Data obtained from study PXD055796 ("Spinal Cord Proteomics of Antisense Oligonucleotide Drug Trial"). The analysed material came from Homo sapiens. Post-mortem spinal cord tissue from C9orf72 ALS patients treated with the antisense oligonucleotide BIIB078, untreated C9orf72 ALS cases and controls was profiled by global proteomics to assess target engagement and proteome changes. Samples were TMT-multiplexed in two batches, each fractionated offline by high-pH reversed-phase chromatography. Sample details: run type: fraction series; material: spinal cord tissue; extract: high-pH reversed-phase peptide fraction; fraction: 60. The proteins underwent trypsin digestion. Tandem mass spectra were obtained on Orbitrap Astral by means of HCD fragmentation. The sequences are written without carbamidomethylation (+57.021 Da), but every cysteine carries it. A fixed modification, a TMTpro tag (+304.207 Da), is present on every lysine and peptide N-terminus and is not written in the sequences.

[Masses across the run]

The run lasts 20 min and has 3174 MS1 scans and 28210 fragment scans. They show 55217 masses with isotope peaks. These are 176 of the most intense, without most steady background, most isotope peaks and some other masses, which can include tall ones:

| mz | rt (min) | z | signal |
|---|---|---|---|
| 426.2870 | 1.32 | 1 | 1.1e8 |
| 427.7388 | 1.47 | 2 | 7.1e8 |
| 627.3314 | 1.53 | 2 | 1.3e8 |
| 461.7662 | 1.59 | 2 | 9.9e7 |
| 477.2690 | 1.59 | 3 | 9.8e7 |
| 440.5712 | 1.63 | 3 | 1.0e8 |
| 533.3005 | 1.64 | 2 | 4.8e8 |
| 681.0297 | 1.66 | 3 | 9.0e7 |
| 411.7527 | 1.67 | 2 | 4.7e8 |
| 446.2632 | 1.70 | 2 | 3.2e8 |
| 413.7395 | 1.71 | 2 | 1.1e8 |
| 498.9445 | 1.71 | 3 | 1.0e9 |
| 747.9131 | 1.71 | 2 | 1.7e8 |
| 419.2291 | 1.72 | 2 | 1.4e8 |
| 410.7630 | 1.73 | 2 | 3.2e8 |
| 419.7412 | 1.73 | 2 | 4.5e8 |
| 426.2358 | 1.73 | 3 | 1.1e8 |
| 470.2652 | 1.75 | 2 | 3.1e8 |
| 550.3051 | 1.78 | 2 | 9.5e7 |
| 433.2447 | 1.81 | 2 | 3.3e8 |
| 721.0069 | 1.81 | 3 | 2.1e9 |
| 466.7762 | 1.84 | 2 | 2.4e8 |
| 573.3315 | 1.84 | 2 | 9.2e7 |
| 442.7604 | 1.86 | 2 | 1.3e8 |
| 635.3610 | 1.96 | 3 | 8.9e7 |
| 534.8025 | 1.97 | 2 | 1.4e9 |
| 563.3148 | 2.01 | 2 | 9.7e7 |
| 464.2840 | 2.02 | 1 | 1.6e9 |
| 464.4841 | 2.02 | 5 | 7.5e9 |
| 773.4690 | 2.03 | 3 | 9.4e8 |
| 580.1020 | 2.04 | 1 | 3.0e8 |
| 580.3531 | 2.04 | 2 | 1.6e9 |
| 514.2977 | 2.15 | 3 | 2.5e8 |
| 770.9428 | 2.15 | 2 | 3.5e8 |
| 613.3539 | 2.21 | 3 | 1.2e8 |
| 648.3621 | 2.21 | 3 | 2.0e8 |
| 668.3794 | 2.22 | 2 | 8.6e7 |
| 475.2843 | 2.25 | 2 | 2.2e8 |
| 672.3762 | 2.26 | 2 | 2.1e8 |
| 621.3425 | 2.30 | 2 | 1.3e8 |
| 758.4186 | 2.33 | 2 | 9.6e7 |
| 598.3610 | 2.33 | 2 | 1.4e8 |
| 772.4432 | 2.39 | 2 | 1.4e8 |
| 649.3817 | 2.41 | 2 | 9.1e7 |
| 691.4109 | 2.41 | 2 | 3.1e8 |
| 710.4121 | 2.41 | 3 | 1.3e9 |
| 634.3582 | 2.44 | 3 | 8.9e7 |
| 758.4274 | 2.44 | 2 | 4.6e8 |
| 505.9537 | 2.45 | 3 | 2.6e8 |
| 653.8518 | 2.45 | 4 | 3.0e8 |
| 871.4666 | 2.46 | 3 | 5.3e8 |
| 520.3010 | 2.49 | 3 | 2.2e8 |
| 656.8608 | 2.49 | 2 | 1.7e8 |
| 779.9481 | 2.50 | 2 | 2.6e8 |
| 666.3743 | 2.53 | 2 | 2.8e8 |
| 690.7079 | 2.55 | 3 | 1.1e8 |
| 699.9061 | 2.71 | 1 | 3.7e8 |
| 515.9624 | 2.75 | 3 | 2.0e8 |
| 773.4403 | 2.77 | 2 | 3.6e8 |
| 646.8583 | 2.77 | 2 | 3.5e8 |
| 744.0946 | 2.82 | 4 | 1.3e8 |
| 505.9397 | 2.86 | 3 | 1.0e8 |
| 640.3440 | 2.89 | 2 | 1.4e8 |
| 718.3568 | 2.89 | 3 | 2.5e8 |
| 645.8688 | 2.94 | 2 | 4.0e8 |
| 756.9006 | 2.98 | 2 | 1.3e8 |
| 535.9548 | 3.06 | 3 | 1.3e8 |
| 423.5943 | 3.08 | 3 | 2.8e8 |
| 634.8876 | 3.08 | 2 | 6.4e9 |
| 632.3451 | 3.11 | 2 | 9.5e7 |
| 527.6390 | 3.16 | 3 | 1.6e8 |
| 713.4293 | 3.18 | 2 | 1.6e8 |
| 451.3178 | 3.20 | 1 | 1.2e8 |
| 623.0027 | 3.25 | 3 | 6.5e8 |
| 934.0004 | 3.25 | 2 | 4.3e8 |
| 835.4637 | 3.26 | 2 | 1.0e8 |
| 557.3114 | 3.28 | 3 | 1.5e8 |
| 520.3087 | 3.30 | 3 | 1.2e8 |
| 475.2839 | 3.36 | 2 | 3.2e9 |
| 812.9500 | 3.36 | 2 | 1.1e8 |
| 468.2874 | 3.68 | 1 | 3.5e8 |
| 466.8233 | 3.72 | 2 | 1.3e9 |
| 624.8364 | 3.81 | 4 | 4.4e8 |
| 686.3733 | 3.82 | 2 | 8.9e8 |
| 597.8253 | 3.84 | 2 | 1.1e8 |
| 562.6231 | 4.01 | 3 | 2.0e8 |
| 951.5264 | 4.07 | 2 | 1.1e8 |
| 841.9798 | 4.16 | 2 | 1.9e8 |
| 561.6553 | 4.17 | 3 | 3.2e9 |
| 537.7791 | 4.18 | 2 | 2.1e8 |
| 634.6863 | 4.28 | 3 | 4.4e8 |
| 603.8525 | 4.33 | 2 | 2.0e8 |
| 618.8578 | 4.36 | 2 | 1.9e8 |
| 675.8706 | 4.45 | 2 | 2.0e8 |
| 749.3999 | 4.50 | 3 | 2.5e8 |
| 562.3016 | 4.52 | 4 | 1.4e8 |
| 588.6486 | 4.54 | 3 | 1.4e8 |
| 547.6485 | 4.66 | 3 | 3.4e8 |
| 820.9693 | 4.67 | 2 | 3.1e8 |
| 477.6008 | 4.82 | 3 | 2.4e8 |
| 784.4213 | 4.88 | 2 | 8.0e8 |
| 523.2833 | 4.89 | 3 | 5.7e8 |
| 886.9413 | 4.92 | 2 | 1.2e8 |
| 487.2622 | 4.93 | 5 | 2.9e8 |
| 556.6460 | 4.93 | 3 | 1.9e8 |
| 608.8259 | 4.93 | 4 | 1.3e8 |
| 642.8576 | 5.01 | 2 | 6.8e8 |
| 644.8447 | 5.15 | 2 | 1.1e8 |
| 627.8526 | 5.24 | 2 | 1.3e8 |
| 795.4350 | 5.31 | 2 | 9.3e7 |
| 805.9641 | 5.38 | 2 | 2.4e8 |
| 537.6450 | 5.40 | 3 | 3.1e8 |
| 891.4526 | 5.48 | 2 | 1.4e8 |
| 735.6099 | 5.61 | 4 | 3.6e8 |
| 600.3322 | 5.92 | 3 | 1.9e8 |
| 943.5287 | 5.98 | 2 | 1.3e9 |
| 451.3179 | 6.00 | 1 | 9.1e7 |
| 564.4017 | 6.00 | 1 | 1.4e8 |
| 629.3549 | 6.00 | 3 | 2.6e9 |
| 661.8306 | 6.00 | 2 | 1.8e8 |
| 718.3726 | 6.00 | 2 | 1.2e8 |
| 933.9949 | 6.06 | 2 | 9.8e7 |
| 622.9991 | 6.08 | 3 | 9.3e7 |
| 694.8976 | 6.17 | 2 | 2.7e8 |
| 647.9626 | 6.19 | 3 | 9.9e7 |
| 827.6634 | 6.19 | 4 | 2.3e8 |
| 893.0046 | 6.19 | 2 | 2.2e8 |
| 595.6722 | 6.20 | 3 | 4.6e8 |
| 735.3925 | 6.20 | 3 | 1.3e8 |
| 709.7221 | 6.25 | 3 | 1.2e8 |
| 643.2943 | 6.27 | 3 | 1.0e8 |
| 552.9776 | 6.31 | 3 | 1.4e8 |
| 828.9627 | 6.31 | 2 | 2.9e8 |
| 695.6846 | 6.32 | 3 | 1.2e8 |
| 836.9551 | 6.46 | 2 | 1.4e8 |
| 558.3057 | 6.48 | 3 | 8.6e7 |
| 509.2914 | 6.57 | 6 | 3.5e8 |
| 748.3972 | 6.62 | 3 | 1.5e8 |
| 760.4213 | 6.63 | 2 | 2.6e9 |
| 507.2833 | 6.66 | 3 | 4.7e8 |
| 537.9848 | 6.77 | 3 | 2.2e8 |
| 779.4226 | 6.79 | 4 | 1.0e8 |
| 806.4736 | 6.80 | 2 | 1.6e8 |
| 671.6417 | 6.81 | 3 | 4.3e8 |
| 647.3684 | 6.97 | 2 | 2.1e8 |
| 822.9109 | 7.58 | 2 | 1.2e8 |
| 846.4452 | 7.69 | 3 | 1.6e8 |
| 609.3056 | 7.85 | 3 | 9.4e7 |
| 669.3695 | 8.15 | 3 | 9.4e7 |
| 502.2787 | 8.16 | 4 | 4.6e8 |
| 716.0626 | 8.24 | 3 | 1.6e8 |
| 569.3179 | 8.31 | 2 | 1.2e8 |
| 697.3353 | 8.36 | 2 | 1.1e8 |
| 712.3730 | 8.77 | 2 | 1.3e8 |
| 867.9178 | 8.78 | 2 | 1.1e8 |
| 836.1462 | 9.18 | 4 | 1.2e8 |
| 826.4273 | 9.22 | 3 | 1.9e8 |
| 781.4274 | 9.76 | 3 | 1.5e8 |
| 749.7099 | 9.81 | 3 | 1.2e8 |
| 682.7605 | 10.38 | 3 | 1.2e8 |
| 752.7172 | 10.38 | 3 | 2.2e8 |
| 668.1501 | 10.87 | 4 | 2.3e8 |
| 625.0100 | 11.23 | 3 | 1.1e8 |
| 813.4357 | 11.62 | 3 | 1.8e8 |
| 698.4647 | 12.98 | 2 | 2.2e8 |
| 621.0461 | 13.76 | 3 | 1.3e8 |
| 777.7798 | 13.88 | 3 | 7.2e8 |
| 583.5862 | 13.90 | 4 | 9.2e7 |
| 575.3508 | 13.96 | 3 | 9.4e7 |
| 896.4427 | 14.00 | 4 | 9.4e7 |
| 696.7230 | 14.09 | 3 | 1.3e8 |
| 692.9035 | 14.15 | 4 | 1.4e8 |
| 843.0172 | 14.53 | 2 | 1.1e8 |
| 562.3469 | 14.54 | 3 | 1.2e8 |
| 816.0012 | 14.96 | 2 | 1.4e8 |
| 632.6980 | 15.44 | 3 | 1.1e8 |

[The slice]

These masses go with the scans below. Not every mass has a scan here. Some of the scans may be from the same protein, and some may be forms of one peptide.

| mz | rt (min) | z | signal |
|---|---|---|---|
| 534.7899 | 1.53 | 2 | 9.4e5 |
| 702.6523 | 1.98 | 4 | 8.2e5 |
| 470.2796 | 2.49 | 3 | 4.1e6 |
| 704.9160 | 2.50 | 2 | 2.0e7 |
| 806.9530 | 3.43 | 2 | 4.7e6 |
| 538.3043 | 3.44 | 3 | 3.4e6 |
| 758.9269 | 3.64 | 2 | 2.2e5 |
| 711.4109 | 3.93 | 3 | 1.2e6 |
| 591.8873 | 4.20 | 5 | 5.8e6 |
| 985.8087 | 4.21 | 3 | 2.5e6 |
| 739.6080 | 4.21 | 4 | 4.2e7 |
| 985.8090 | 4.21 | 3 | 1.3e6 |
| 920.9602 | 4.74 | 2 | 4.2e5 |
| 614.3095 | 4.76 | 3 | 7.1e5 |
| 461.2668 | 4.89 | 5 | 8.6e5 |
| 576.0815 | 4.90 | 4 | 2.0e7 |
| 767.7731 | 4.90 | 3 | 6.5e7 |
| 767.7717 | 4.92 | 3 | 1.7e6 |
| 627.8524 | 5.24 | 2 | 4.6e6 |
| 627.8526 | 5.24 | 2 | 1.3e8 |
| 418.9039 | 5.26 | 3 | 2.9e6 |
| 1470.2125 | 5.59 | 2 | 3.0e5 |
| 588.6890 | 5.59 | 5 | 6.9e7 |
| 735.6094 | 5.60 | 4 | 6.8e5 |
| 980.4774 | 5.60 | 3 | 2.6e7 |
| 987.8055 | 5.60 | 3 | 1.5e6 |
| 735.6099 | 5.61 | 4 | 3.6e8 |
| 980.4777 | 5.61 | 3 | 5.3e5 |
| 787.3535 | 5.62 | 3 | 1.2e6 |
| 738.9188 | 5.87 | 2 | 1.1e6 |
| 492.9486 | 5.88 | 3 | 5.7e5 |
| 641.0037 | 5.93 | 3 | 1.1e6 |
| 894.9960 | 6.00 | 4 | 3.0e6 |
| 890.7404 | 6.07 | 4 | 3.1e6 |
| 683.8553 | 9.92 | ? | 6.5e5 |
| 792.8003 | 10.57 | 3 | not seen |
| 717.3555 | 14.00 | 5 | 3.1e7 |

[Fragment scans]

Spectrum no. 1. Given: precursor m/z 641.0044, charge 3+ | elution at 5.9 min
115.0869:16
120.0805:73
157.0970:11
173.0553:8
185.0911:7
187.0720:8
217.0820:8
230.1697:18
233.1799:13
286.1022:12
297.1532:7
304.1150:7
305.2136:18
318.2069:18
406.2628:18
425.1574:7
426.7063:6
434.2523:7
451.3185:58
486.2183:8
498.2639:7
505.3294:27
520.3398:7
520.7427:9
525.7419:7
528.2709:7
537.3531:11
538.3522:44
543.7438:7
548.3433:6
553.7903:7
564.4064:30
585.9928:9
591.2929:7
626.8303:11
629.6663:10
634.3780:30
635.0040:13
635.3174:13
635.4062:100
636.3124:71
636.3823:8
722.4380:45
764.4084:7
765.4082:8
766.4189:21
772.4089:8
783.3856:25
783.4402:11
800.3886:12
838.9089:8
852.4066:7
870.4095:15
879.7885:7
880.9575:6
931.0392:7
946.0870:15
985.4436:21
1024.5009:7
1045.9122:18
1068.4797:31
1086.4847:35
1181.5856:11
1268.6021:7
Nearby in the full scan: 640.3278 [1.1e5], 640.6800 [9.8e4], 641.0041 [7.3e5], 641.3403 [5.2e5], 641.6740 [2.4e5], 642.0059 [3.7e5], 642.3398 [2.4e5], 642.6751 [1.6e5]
Top hit: ESDFSDTLSPSK
Match probability: 0.99
Fragment ions:
F immonium	120.0805
internal SP-CO	157.0970
internal SP	185.0911
internal DT	217.0820
internal SDT-H2O	286.1022
internal SDT	304.1150
cleaved tag	305.2136
y3++	318.2069
a1	406.2628
b1	434.2523
y1	451.3185
y2-H2O	520.3398
y2	538.3522
prec-H2O+++	635.0040
y3	635.4062
b3	636.3124
y4	722.4380
b4	783.3856
b5-H2O	852.4066
b5	870.4095
b6	985.4436
b7-H2O	1068.4797
b7	1086.4847
b9-H2O	1268.6021

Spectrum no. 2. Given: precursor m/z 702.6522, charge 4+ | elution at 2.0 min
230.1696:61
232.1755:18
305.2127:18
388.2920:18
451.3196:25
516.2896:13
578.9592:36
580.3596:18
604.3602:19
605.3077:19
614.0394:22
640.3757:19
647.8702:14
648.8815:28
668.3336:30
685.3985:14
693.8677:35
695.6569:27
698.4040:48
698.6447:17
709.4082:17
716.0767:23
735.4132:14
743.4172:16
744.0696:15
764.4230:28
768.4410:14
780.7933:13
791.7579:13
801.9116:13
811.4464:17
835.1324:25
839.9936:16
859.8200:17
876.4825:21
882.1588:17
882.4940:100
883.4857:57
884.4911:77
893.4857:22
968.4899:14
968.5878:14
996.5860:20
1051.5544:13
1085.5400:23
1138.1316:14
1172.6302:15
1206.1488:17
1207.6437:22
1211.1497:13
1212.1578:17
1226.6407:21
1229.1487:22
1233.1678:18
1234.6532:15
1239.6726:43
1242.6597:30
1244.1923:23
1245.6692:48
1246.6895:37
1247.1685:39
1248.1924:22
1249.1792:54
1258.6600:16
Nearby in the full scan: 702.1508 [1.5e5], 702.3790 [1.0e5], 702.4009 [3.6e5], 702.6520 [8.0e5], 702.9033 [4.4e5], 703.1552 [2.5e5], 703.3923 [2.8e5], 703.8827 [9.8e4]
Top hit: AEVGKGEQKEEEEK via the M+1 peak
Match probability: 0.60
Other possibilities: none of these [0.40]
Fragment ions:
cleaved tag	305.2127
y1	451.3196
y2	580.3596
b3	604.3602
b9+++	614.0394
b7++	640.3757
y3	709.4082
y10+++	716.0767
y7++	764.4230
y13-NH3++	1207.6437

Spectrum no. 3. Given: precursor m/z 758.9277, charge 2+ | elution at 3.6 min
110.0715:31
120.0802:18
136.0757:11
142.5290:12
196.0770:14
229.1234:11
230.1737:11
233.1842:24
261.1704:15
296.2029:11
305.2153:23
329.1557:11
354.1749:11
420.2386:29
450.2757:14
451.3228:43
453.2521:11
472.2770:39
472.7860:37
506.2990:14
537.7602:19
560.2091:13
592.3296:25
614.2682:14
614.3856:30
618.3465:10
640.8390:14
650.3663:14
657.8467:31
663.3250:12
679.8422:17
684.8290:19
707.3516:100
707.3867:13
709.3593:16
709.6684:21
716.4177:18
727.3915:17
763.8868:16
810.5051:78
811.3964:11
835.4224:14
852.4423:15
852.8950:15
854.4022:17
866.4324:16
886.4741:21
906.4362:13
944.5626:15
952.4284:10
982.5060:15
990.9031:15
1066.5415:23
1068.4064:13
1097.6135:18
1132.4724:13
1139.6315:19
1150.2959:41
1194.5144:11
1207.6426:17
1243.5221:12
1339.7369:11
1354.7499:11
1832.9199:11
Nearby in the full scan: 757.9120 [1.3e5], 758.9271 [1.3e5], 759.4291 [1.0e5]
Top hit: DATDPVYK
Match probability: 0.98
Fragment ions:
Y immonium	136.0757
cleaved tag	305.2153
b1	420.2386
y1	451.3228
b3	592.3296
y2	614.3856
b4	707.3516
y4	810.5051
b7	1066.5415
y7	1097.6135

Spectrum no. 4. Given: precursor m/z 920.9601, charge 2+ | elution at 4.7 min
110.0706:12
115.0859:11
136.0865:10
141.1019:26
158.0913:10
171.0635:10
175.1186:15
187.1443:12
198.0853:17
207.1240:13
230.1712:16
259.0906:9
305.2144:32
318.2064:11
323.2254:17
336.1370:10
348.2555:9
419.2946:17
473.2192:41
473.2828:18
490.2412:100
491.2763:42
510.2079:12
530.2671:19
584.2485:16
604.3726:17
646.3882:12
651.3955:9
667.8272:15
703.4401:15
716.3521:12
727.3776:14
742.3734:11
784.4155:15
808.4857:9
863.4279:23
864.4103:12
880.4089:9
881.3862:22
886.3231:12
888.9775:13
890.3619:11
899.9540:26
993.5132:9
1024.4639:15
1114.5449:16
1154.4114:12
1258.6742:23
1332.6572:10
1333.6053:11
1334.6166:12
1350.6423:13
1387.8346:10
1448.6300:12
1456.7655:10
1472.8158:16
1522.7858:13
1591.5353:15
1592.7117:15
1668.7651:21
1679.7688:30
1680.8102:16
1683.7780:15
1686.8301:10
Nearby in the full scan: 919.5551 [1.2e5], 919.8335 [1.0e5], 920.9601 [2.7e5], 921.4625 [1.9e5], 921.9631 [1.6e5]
Top hit: ADIVNYNQEPMSR
Match probability: 0.99
Fragment ions:
y1-NH3	158.0913
y1	175.1186
cleaved tag	305.2144
a1	348.2555
y4-NH3	473.2192
y4	490.2412
b2	491.2763
b3	604.3726
b4	703.4401
y8	1024.4639
y11-H2O	1332.6572
y11-NH3	1333.6053
y11-NH3 M+1	1334.6166
y11	1350.6423
y12-NH3	1448.6300

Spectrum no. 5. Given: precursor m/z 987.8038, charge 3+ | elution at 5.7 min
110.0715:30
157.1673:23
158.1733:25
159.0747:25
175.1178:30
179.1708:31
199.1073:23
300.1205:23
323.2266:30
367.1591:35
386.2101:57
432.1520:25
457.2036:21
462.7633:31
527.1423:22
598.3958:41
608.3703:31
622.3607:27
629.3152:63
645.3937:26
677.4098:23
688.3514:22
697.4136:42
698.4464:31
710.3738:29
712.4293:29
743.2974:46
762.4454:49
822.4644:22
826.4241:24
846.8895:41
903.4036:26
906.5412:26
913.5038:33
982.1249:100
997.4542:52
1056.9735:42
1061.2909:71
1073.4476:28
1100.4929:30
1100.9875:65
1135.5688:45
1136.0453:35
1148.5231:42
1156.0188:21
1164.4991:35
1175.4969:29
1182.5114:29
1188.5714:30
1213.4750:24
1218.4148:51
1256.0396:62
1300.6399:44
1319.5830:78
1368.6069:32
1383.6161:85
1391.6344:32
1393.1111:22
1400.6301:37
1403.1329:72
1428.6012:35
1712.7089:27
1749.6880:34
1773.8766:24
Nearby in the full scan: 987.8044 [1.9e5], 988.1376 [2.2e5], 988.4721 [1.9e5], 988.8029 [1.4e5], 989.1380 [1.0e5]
Top hit: SQLESHSDQNMHQAEEWFK with a sodium ion in place of a proton (+21.982 Da); the site is not settled
Match probability: 0.35
Other possibilities: none of these [0.65]
Fragment ions:
H immonium	110.0715
y2	598.3958
y4	913.5038
prec-NH3+++	982.1249
y14++	1056.9735
y15++	1100.4929
y15++ M+1	1100.9875
y6	1135.5688
y16-H2O++	1156.0188
b17++	1182.5114
b8	1188.5714
b18++	1256.0396

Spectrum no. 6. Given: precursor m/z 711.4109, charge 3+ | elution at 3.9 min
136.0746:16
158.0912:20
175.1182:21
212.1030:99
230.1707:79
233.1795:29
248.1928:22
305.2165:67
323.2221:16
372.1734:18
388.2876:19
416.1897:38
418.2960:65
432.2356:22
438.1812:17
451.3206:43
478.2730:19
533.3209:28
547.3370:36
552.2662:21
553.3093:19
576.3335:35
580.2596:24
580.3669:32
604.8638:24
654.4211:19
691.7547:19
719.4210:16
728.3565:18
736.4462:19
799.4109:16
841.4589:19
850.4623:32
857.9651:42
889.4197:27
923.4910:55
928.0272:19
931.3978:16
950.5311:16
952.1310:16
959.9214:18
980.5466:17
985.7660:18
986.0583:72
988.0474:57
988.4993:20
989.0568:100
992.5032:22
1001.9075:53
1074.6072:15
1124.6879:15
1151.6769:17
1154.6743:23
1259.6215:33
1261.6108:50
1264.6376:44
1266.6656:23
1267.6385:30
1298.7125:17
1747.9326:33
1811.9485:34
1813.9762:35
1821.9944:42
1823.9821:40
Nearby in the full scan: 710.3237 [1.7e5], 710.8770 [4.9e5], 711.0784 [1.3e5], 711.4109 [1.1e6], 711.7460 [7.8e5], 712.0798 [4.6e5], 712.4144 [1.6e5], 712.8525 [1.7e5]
Top hit: IEETKVEDEK
Match probability: 0.99
Fragment ions:
b1	418.2960
y1	451.3206
b2	547.3370
y2	580.3669
b7++	719.4210
b9++	841.4589
y9++	857.9651
y5	923.4910

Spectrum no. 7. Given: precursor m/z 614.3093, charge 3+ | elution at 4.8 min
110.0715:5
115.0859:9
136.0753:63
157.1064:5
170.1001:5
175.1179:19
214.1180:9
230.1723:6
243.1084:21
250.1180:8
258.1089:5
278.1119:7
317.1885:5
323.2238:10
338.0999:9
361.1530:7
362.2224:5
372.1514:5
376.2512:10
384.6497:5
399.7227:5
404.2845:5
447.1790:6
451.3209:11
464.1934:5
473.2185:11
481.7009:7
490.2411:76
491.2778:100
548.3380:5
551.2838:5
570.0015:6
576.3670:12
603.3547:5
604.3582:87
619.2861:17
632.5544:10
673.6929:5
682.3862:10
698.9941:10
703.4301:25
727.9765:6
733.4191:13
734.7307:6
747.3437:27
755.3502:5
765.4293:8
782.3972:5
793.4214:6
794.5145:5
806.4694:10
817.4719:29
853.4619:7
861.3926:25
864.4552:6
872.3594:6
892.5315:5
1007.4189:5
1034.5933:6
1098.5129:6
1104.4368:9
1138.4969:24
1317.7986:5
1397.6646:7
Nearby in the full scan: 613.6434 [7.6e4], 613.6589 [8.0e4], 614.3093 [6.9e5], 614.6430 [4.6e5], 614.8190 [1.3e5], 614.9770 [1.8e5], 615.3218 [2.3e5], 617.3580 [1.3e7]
The same neutral mass as scan 4, at another charge and at about the same time. Recurring here: scan 4's b2, b3, b4, y1 and y4.
Top hit: ADIVNYNQEPMSR
Match probability: 0.99
Fragment ions:
Y immonium	136.0753
y1-H2O	157.1064
y1	175.1179
internal VN	214.1180
internal NQ	243.1084
internal NY-CO	250.1180
internal QE	258.1089
internal NY	278.1119
internal NQE	372.1514
b1	376.2512
y4-NH3	473.2185
y4	490.2411
b2	491.2778
a3	576.3670
b3	604.3582
y5	619.2861
b4	703.4301
y6	747.3437
b5	817.4719
y7	861.3926
y8-NH3	1007.4189
y9	1138.4969

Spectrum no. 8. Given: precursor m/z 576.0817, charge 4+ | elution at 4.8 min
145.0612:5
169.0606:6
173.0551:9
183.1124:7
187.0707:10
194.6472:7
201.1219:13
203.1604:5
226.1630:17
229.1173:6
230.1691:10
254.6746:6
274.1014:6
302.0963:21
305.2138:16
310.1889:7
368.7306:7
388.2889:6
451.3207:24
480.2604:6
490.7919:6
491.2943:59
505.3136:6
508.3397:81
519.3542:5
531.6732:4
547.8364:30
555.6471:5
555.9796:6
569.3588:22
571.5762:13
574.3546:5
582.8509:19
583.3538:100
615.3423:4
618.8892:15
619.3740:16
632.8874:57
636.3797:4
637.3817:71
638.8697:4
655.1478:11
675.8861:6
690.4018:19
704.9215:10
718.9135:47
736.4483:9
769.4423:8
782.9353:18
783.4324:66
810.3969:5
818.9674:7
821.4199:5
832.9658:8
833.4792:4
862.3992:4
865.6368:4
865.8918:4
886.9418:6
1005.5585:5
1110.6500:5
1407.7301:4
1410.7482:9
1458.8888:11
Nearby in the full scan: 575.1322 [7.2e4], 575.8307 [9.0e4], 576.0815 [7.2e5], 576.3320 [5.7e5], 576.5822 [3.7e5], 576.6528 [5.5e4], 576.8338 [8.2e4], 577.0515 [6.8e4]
Top hit: KEDIAVN(+0.98)GEVEGK
Match probability: 0.99
Fragment ions:
internal N(+0.98)G-CO	145.0612
internal GE-H2O	169.0606
internal N(+0.98)G	173.0551
internal GE	187.0707
internal DI-CO	201.1219
y1++	226.1630
internal DI	229.1173
y2++	254.6746
internal N(+0.98)GE	302.0963
cleaved tag	305.2138
y3-H2O++	310.1889
y4++	368.7306
y1	451.3207
b3++	491.2943
y2	508.3397
b4++	547.8364
prec-H2O++++	571.5762
b5-H2O++	574.3546
b5++	583.3538
y3-H2O	619.3740
b6++	632.8874
y3	637.3817
b7++	690.4018
b8++	718.9135
y4	736.4483
b9++	783.4324
b10++	832.9658

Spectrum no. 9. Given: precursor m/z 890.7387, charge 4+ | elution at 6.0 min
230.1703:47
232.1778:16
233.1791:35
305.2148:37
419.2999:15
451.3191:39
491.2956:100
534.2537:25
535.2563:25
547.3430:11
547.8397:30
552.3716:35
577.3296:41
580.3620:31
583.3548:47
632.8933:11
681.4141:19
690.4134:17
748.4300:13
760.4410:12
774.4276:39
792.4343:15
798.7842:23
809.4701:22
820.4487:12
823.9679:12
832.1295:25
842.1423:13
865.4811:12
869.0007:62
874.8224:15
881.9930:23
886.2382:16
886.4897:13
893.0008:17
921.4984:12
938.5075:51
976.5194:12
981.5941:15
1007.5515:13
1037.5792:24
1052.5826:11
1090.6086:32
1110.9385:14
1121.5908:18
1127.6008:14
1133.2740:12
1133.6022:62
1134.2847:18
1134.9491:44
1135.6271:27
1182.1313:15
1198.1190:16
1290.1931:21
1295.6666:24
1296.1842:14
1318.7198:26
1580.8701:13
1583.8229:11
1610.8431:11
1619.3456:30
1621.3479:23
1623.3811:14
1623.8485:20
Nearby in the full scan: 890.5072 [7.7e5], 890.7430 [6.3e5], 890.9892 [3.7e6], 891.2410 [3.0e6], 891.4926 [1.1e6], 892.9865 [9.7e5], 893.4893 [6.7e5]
Relative to scan 8, this peptide measures about 1258.63 Da heavier. Recurring here: that scan's b3++, b4++, b5++, b6++ and y1.
Top hit: KEDIAVN(-17.03)GEVEGKEEVEQETK
Match probability: 0.70
Other possibilities: none of these [0.30]
Fragment ions:
cleaved tag	305.2148
y1	451.3191
b3++	491.2956
b4++	547.8397
y2	552.3716
b5++	583.3548
b6++	632.8933
y3	681.4141
b9++	774.4276
y4-NH3	792.4343
b14+++	798.7842
y4	809.4701
b10++	823.9679
b16+++	874.8224
prec-H2O++++	886.2382
prec-NH3++++	886.4897
y10++	893.0008
y5-NH3	921.4984
y5	938.5075
b3	981.5941
y6	1037.5792
y16++	1198.1190
y18++	1290.1931
y8	1295.6666

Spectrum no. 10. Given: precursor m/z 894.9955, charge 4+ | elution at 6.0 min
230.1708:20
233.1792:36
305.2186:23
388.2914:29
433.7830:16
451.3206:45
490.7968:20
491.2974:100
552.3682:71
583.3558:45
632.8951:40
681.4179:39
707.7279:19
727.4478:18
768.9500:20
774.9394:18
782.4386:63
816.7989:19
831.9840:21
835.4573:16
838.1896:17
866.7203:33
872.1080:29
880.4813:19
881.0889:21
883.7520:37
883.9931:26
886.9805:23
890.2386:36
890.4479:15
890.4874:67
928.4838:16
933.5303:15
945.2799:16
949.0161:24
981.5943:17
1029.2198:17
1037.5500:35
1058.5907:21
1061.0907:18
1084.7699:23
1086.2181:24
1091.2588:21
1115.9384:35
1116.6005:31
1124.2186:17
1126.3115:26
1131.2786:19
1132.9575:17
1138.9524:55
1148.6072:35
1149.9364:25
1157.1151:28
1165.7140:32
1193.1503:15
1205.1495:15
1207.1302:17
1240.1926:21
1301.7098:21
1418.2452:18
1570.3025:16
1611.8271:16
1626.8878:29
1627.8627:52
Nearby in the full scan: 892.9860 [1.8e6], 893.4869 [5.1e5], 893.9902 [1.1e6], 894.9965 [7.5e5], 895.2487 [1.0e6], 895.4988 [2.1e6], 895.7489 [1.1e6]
Relative to scan 8, this peptide measures about 1275.66 Da heavier. Recurring here: that scan's b3++, b5++, b6++ and y1.
Top hit: KEDIAVNGEVEGKEEVEQETK
Match probability: 0.90
Fragment ions:
b2++	433.7830
y1	451.3206
b3++	491.2974
y2	552.3682
b5++	583.3558
b6++	632.8951
y3	681.4179
b16+++	880.4813
y10-H2O++	883.9931
prec-H2O++++	890.4874
y11-NH3++	949.0161
b3	981.5943
y7-H2O	1148.6072
y15++	1157.1151
b5	1165.7140

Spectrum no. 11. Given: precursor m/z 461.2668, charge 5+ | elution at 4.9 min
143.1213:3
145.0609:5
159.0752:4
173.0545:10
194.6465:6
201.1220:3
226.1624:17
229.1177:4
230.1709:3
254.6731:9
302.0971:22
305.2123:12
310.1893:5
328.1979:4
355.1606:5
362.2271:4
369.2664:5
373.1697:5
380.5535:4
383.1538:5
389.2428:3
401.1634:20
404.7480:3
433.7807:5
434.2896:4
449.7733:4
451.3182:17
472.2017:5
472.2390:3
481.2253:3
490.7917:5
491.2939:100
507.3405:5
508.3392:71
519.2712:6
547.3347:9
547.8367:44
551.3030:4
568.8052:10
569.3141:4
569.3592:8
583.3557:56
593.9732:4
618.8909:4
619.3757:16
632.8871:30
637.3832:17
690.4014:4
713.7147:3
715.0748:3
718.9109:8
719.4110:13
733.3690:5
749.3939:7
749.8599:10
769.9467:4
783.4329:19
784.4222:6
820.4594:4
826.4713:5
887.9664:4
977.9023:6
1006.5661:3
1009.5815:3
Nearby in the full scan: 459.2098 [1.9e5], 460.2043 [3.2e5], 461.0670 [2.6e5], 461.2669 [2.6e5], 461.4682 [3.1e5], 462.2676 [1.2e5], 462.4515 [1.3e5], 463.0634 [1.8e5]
Top hit: KEDIAVN(+0.98)GEVEGK via the M+1 peak
Match probability: 0.90
Fragment ions:
internal N(+0.98)G-CO	145.0609
internal N(+0.98)G	173.0545
internal DI-CO	201.1220
y1++	226.1624
internal DI	229.1177
y2++	254.6731
internal N(+0.98)GE	302.0971
cleaved tag	305.2123
y3-H2O++	310.1893
internal VN(+0.98)GE	401.1634
b2++	433.7807
y1-NH3	434.2896
y1	451.3182
b3++	491.2939
y2	508.3392
y7++	519.2712
b4++	547.8367
y8++	568.8052
b5++	583.3557
y3-H2O	619.3757
b6++	632.8871
y3	637.3832
b7++	690.4014
b8++	718.9109
b8++ M+1	719.4110
b9++	783.4329

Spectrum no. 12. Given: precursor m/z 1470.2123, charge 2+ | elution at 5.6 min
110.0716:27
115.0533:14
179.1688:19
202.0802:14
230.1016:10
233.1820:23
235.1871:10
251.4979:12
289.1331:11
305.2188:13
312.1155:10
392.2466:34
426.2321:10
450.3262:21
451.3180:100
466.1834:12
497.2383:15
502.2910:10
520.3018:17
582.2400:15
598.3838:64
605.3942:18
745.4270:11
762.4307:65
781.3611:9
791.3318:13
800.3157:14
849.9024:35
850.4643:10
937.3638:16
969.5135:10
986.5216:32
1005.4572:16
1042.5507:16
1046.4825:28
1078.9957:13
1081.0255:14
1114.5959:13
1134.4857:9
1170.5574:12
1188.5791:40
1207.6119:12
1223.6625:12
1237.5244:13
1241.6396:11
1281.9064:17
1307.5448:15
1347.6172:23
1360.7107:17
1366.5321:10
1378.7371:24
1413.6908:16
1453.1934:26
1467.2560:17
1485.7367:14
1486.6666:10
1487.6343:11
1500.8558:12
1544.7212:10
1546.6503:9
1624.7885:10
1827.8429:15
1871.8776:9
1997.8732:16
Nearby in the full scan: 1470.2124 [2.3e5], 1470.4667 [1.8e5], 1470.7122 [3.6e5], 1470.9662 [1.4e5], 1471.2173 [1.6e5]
Top hit: SQLESHSDQNMHQAEEWFK
Match probability: 0.99
Fragment ions:
H immonium	110.0716
b1	392.2466
y1	451.3180
b2-H2O	502.2910
b2	520.3018
y2	598.3838
a3	605.3942
b4	762.4307
b11++	781.3611
b12++	849.9024
b6	986.5216
b15-NH3++	1005.4572
y5	1042.5507
b8-H2O	1170.5574
b8	1188.5791
y7	1241.6396
y8-H2O	1360.7107

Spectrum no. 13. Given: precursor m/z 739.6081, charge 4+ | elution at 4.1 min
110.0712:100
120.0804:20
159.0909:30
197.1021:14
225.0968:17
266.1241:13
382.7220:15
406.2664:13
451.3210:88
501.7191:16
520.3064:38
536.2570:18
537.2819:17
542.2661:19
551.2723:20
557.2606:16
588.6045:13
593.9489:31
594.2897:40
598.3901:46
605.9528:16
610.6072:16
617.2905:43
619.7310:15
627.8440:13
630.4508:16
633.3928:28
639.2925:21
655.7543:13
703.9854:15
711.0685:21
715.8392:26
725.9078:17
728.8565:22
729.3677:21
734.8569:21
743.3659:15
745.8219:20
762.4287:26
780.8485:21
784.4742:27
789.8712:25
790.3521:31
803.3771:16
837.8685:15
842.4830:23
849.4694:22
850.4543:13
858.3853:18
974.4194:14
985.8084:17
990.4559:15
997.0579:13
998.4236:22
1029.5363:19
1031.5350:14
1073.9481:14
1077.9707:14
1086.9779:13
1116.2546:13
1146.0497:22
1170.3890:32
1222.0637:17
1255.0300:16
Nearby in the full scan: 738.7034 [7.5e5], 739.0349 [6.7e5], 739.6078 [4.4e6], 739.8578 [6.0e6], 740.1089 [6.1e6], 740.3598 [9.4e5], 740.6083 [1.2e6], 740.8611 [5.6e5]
Relative to scan 12, the neutral mass is about 15.99 Da heavier. Recurring here: scan 12's b2, b4, y1 and y2.
Top hit: SQLESHSDQNM(+15.99)HQAEEWFK
Match probability: 0.98
Fragment ions:
H immonium	110.0712
F immonium	120.0804
W immonium	159.0909
y1	451.3210
b2	520.3064
b7++	537.2819
y2	598.3901
b3	633.3928
b10++	715.8392
b4	762.4287
b11-NH3++	780.8485
y3	784.4742
b5	849.4694
prec+++	985.8084
b16-NH3++	1077.9707

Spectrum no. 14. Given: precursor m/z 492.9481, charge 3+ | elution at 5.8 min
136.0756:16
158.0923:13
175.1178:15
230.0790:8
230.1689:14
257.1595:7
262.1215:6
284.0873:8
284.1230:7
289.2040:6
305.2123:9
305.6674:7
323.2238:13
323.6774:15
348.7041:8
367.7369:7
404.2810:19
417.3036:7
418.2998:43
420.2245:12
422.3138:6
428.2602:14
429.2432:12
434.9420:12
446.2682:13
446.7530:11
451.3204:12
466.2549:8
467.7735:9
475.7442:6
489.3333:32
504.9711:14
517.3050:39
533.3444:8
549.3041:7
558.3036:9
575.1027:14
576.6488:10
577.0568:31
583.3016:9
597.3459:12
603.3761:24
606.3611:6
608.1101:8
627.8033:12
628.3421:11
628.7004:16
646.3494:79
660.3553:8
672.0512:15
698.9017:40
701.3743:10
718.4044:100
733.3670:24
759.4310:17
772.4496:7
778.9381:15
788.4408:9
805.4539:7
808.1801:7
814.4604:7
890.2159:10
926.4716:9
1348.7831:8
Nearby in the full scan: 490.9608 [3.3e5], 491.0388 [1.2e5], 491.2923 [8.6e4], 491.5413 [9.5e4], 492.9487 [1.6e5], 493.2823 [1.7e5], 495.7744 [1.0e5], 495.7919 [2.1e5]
Top hit: LANDIEATAVR
Match probability: 0.99
Fragment ions:
y1-NH3	158.0923
y1	175.1178
y2-NH3	257.1595
cleaved tag	305.2123
y6++	323.6774
b1	418.2998
y4-H2O	428.2602
y4-NH3	429.2432
y4	446.2682
b2	489.3333
y5	517.3050
b3	603.3761
y6-H2O	628.3421
y6	646.3494
b4-NH3	701.3743
b4	718.4044
y7	759.4310
b5-NH3	814.4604

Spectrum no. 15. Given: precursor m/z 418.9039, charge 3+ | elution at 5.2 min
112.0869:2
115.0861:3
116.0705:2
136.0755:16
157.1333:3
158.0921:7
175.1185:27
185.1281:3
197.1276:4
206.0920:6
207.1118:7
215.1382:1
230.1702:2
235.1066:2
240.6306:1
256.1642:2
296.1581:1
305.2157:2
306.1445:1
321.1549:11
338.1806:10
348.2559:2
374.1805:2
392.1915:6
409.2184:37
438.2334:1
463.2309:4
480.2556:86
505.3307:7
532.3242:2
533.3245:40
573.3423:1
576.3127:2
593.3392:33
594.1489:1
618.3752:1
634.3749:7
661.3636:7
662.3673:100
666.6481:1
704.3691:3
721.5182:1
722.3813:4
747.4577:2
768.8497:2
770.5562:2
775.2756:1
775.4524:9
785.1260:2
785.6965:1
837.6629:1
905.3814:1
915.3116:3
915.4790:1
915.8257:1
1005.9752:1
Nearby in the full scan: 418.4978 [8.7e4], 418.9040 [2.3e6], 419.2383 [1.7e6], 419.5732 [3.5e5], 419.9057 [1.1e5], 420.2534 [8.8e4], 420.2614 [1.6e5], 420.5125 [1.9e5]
Top hit: DIEIAAYR
Match probability: 0.99
Fragment ions:
R-NH3 immonium	112.0869
Y immonium	136.0755
internal IA-CO	157.1333
y1-NH3	158.0921
y1	175.1185
internal IA	185.1281
internal AY-CO	207.1118
internal AY	235.1066
y4++	240.6306
internal IAA	256.1642
cleaved tag	305.2157
internal AAY	306.1445
y2-NH3	321.1549
y2	338.1806
y3-NH3	392.1915
y3	409.2184
y4-NH3	463.2309
y4	480.2556
a2	505.3307
b2	533.3245
y5-NH3	576.3127
y5	593.3392
a3	634.3749
b3	662.3673
y6-H2O	704.3691
y6	722.3813
a4	747.4577
b4	775.4524

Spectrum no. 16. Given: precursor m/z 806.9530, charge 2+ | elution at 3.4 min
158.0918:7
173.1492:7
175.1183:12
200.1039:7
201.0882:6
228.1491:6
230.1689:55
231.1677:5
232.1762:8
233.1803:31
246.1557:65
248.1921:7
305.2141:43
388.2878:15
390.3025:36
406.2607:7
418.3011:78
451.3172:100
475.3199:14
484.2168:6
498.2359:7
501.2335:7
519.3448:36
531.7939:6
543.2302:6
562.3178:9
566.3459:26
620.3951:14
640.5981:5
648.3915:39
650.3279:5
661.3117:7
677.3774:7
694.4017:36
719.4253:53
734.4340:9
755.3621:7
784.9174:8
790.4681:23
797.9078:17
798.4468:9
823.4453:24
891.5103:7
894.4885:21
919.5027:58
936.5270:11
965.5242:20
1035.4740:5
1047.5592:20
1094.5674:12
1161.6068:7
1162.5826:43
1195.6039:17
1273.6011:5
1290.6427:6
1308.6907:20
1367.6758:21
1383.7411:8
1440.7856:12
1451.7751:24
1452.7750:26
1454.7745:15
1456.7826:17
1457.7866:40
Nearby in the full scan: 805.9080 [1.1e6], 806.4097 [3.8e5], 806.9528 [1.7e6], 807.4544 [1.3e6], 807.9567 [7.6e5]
Top hit: LTEAAEQN(+0.98)K
Match probability: 0.99
Fragment ions:
internal EA	201.0882
cleaved tag	305.2141
a1	390.3025
b1	418.3011
y1	451.3172
b2	519.3448
y2	566.3459
a3	620.3951
b3	648.3915
y3-NH3	677.3774
y3	694.4017
b4	719.4253
b5	790.4681
prec-NH3++	798.4468
y4	823.4453
a6	891.5103
y5	894.4885
b6	919.5027
y6	965.5242
b7	1047.5592
y7	1094.5674
b8	1162.5826
y8	1195.6039

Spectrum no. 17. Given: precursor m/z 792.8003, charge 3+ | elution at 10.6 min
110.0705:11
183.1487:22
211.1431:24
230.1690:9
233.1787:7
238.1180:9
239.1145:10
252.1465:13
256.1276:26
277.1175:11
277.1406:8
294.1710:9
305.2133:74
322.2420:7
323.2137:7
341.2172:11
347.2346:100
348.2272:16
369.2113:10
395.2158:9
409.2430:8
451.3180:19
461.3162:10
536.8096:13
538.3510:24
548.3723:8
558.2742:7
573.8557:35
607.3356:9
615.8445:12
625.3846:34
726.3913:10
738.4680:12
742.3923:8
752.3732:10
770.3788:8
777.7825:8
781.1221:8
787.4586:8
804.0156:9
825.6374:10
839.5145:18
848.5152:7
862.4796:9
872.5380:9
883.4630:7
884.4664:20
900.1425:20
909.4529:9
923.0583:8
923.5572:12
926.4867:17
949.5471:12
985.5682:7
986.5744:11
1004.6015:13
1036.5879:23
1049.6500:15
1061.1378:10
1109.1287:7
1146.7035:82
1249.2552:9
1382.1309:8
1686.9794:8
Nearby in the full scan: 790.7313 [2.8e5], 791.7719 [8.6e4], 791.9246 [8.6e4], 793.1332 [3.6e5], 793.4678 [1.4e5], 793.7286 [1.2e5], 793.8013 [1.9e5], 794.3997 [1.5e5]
Top hit: TGPLYTHRPPITISSK
Match probability: 0.90
Fragment ions:
H immonium	110.0705
cleaved tag	305.2133
internal THR	395.2158
internal PPIT	409.2430
y1	451.3180
y2	538.3510
internal YTHR	558.2742
y8++	573.8557
b8-NH3++	607.3356
b8++	615.8445
y3	625.3846
y4	738.4680
y5	839.5145
y7	1049.6500
y8	1146.7035

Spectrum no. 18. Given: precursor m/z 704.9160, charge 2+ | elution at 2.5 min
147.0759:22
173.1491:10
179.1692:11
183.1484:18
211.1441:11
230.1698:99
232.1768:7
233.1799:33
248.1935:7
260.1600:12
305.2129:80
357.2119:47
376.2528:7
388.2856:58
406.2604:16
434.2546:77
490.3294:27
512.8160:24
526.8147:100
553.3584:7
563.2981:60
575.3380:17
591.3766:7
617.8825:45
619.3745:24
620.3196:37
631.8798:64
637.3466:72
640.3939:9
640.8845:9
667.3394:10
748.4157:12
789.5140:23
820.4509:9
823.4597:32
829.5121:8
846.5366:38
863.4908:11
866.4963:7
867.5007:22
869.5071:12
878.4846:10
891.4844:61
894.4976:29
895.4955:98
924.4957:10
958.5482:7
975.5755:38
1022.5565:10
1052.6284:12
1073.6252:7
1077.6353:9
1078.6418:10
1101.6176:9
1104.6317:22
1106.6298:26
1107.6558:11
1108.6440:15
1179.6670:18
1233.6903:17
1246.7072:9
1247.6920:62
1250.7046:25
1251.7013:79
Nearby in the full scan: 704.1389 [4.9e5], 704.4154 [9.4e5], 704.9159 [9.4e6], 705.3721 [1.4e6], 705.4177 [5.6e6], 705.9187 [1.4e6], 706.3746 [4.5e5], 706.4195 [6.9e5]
Top hit: EEGKPLQ
Match probability: 0.99
Fragment ions:
y1	147.0759
y2	260.1600
cleaved tag	305.2129
y3	357.2119
a1	406.2604
b1	434.2546
b4++	526.8147
b2	563.2981
b5++	575.3380
internal EGK	619.3745
b3	620.3196
b6++	631.8798
y4	789.5140
y5-NH3	829.5121
y5	846.5366
y6-NH3	958.5482
y6	975.5755
b4	1052.6284

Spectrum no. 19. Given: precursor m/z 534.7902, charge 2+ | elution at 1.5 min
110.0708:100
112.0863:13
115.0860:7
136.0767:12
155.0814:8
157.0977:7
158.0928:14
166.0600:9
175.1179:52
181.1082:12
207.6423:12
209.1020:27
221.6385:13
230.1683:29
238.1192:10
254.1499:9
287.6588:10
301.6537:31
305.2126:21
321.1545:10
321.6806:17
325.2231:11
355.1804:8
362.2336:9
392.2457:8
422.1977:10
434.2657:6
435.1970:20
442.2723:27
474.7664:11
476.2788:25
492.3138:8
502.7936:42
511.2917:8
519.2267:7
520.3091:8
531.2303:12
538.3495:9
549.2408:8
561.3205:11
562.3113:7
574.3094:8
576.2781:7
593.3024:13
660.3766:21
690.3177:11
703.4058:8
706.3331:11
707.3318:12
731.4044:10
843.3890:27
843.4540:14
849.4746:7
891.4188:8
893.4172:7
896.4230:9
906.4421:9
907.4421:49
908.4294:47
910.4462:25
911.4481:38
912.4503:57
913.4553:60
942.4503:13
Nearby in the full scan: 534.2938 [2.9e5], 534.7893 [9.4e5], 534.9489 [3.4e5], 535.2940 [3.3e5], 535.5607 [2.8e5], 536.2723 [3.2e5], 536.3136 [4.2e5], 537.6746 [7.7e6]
Top hit: GNPSAYR
Match probability: 0.95
Fragment ions:
R-NH3 immonium	112.0863
Y immonium	136.0767
y1-NH3	158.0928
y1	175.1179
cleaved tag	305.2126
y2-NH3	321.1545
b1	362.2336
b2	476.2788
y5-NH3	576.2781
y5	593.3024
b4	660.3766
y6-NH3	690.3177
a5	703.4058
b5	731.4044

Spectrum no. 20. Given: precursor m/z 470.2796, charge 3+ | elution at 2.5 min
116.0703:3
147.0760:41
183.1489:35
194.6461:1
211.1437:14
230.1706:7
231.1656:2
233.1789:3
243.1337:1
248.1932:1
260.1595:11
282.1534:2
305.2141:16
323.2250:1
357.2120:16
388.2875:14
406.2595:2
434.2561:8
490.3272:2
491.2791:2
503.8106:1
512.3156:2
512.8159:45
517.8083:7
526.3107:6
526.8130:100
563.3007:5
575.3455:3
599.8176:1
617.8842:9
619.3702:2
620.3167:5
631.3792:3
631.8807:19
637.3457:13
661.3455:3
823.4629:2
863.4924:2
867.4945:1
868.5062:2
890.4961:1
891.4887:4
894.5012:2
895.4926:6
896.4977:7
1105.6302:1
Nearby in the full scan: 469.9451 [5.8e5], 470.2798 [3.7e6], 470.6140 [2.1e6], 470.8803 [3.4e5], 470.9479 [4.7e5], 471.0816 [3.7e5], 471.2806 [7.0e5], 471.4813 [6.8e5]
Same neutral mass as scan 18, at another charge and at about the same time. The peaks in common include that scan's b2, b3, b4++, b5++, b6++, y1, y2 and y3.
Top hit: EEGKPLQ
Match probability: 0.99
Fragment ions:
y1	147.0760
internal PL-CO	183.1489
internal PL	211.1437
y2-NH3	243.1337
y2	260.1595
cleaved tag	305.2141
y3	357.2120
a1	406.2595
b1	434.2561
internal GK	490.3272
b4-H2O++	517.8083
b4++	526.8130
b2	563.3007
b5++	575.3455
internal EGK	619.3702
b3	620.3167
b6++	631.8807

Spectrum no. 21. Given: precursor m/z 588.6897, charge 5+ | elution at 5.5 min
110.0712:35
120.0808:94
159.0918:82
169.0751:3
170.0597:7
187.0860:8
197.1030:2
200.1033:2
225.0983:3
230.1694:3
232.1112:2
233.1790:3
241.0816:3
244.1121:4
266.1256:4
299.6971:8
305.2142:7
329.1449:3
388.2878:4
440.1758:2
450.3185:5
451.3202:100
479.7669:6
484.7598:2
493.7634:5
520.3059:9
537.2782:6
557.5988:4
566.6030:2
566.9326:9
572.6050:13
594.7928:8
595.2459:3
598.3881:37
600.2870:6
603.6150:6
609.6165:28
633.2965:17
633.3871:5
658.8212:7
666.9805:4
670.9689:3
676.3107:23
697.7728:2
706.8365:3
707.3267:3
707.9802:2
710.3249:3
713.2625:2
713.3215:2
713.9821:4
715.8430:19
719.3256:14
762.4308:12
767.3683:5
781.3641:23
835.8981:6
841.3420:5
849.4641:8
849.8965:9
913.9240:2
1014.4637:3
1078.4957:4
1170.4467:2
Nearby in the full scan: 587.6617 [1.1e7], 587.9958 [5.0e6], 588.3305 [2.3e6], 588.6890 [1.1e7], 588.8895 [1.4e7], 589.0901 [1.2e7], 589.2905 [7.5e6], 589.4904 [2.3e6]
The same neutral mass as scan 12, at another charge and at about the same time. Recurring here: scan 12's b2, b4, b11++, b12++, y1 and y2.
Top hit: SQLESHSDQNMHQAEEWFK
Match probability: 0.99
Fragment ions:
H immonium	110.0712
F immonium	120.0808
W immonium	159.0918
internal SH-CO	197.1030
internal QA	200.1033
internal SH	225.0983
internal HQ	266.1256
y2++	299.6971
cleaved tag	305.2142
internal QAE	329.1449
y1	451.3202
b6-H2O++	484.7598
b6++	493.7634
b2	520.3059
b7++	537.2782
b12+++	566.9326
b8++	594.7928
y2	598.3881
b13+++	609.6165
b14+++	633.2965
b3	633.3871
b9++	658.8212
b15+++	676.3107
b10-H2O++	706.8365
b10-NH3++	707.3267
b10++	715.8430
b16+++	719.3256
b4	762.4308
b11++	781.3641
b5	849.4641
b12++	849.8965
b13++	913.9240

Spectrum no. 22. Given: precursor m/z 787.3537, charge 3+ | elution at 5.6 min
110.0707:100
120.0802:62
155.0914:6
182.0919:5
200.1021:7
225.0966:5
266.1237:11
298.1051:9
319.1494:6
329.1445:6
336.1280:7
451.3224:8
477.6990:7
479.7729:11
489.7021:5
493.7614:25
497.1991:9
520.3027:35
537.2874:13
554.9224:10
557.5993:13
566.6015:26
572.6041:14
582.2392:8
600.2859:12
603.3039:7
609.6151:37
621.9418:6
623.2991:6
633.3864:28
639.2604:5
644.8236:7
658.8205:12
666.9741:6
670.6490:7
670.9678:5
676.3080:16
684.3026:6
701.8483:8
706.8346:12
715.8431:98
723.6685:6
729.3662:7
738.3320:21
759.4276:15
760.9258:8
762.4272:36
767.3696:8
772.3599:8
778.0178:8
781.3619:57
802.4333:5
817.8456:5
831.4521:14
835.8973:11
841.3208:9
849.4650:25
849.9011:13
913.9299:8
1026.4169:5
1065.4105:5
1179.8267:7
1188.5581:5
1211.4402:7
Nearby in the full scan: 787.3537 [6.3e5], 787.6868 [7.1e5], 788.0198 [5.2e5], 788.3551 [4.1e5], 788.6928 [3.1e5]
Against scan 12, this peptide measures about 579.37 Da lighter. The two peak together, so the shorter may have broken off the longer in the ion source. Recurring here: scan 12's b2, b4, b11++ and b12++.
Top hit: SQLESHSDQNMHQAEEW
Match probability: 0.99
Fragment ions:
H immonium	110.0707
internal QA	200.1021
internal SH	225.0966
internal HQ	266.1237
internal QAE	329.1445
b6++	493.7614
b2	520.3027
b3	633.3864
b9++	658.8205
b10-H2O++	706.8346
b10++	715.8431
b4	762.4272
b11-H2O++	772.3599
b11++	781.3619
b5-H2O	831.4521
b5	849.4650
b12++	849.9011
b13++	913.9299
y8-H2O	1026.4169

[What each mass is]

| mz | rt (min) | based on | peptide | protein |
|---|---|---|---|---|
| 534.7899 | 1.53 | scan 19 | GNPSAYR | NEFM |
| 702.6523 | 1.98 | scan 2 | AEVGKGEQKEEEEK via the M+1 peak (uncertain) | NEFM, if the peptide is right |
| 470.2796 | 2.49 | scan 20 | EEGKPLQ | NEFM |
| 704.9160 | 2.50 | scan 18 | EEGKPLQ | NEFM |
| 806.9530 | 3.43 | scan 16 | LTEAAEQN(+0.98)K | NEFM |
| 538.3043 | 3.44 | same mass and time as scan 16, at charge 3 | LTEAAEQN(+0.98)K | NEFM |
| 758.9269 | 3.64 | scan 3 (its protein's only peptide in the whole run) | DATDPVYK | RAPGEF6 (rests on one peptide) |
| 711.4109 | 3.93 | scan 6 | IEETKVEDEK | NEFM |
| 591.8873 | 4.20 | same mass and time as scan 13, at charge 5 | SQLESHSDQNM(+15.99)HQAEEWFK | NEFM |
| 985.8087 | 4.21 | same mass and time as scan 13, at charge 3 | SQLESHSDQNM(+15.99)HQAEEWFK | NEFM |
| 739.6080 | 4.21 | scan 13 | SQLESHSDQNM(+15.99)HQAEEWFK | NEFM |
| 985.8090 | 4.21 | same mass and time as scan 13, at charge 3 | SQLESHSDQNM(+15.99)HQAEEWFK | NEFM |
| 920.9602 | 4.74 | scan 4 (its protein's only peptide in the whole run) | ADIVNYNQEPMSR | RAB28 (rests on one peptide) |
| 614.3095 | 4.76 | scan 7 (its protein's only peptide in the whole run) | ADIVNYNQEPMSR | RAB28 (rests on one peptide) |
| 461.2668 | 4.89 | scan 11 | KEDIAVN(+0.98)GEVEGK via the M+1 peak | NEFM |
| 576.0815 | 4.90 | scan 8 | KEDIAVN(+0.98)GEVEGK | NEFM |
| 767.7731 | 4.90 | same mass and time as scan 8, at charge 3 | KEDIAVN(+0.98)GEVEGK | NEFM |
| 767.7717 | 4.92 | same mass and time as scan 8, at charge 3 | KEDIAVN(+0.98)GEVEGK | NEFM |
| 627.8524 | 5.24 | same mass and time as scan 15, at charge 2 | DIEIAAYR | NEFM (or a close relative) |
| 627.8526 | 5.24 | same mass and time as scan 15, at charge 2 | DIEIAAYR | NEFM (or a close relative) |
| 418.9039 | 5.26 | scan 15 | DIEIAAYR | NEFM (or a close relative) |
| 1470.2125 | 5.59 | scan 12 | SQLESHSDQNMHQAEEWFK | NEFM |
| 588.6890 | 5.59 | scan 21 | SQLESHSDQNMHQAEEWFK | NEFM |
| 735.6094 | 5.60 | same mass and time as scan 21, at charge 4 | SQLESHSDQNMHQAEEWFK | NEFM |
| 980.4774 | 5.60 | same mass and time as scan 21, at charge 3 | SQLESHSDQNMHQAEEWFK | NEFM |
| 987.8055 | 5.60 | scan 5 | SQLESHSDQNMHQAEEWFK and a sodium ion in place of a proton (+21.982 Da), position not fixed by the fragments (only a guess) | NEFM, if the peptide is right |
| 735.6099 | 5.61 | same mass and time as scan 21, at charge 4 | SQLESHSDQNMHQAEEWFK | NEFM |
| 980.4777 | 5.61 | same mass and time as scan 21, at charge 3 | SQLESHSDQNMHQAEEWFK | NEFM |
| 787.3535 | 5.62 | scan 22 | SQLESHSDQNMHQAEEW | NEFM |
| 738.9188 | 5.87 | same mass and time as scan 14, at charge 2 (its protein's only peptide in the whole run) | LANDIEATAVR | H6PD (rests on one peptide) |
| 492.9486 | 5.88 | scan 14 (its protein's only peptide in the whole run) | LANDIEATAVR | H6PD (rests on one peptide) |
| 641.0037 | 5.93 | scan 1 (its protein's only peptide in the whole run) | ESDFSDTLSPSK | SLMAP (rests on one peptide) |
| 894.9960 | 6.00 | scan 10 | KEDIAVNGEVEGKEEVEQETK | NEFM |
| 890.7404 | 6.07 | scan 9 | KEDIAVN(-17.03)GEVEGKEEVEQETK (uncertain) | NEFM, if the peptide is right |
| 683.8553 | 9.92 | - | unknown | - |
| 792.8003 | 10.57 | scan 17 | TGPLYTHRPPITISSK | NEFM |
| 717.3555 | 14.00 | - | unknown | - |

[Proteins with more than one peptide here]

- Scans 6, 8, 10, 11, 12, 13, 15, 16, 17, 18, 19, 20, 21 and 22: 10 peptides of Neurofilament medium polypeptide (NEFM, P07197). These scans cover residues 9-15, 275-293, 299-307, 395-402, 420-435, 457-466, 763-769 and 797-817 of its 916 residues. 1 of the peptides could also come from a close relative. Scans 2, 5 and 9 may belong here too.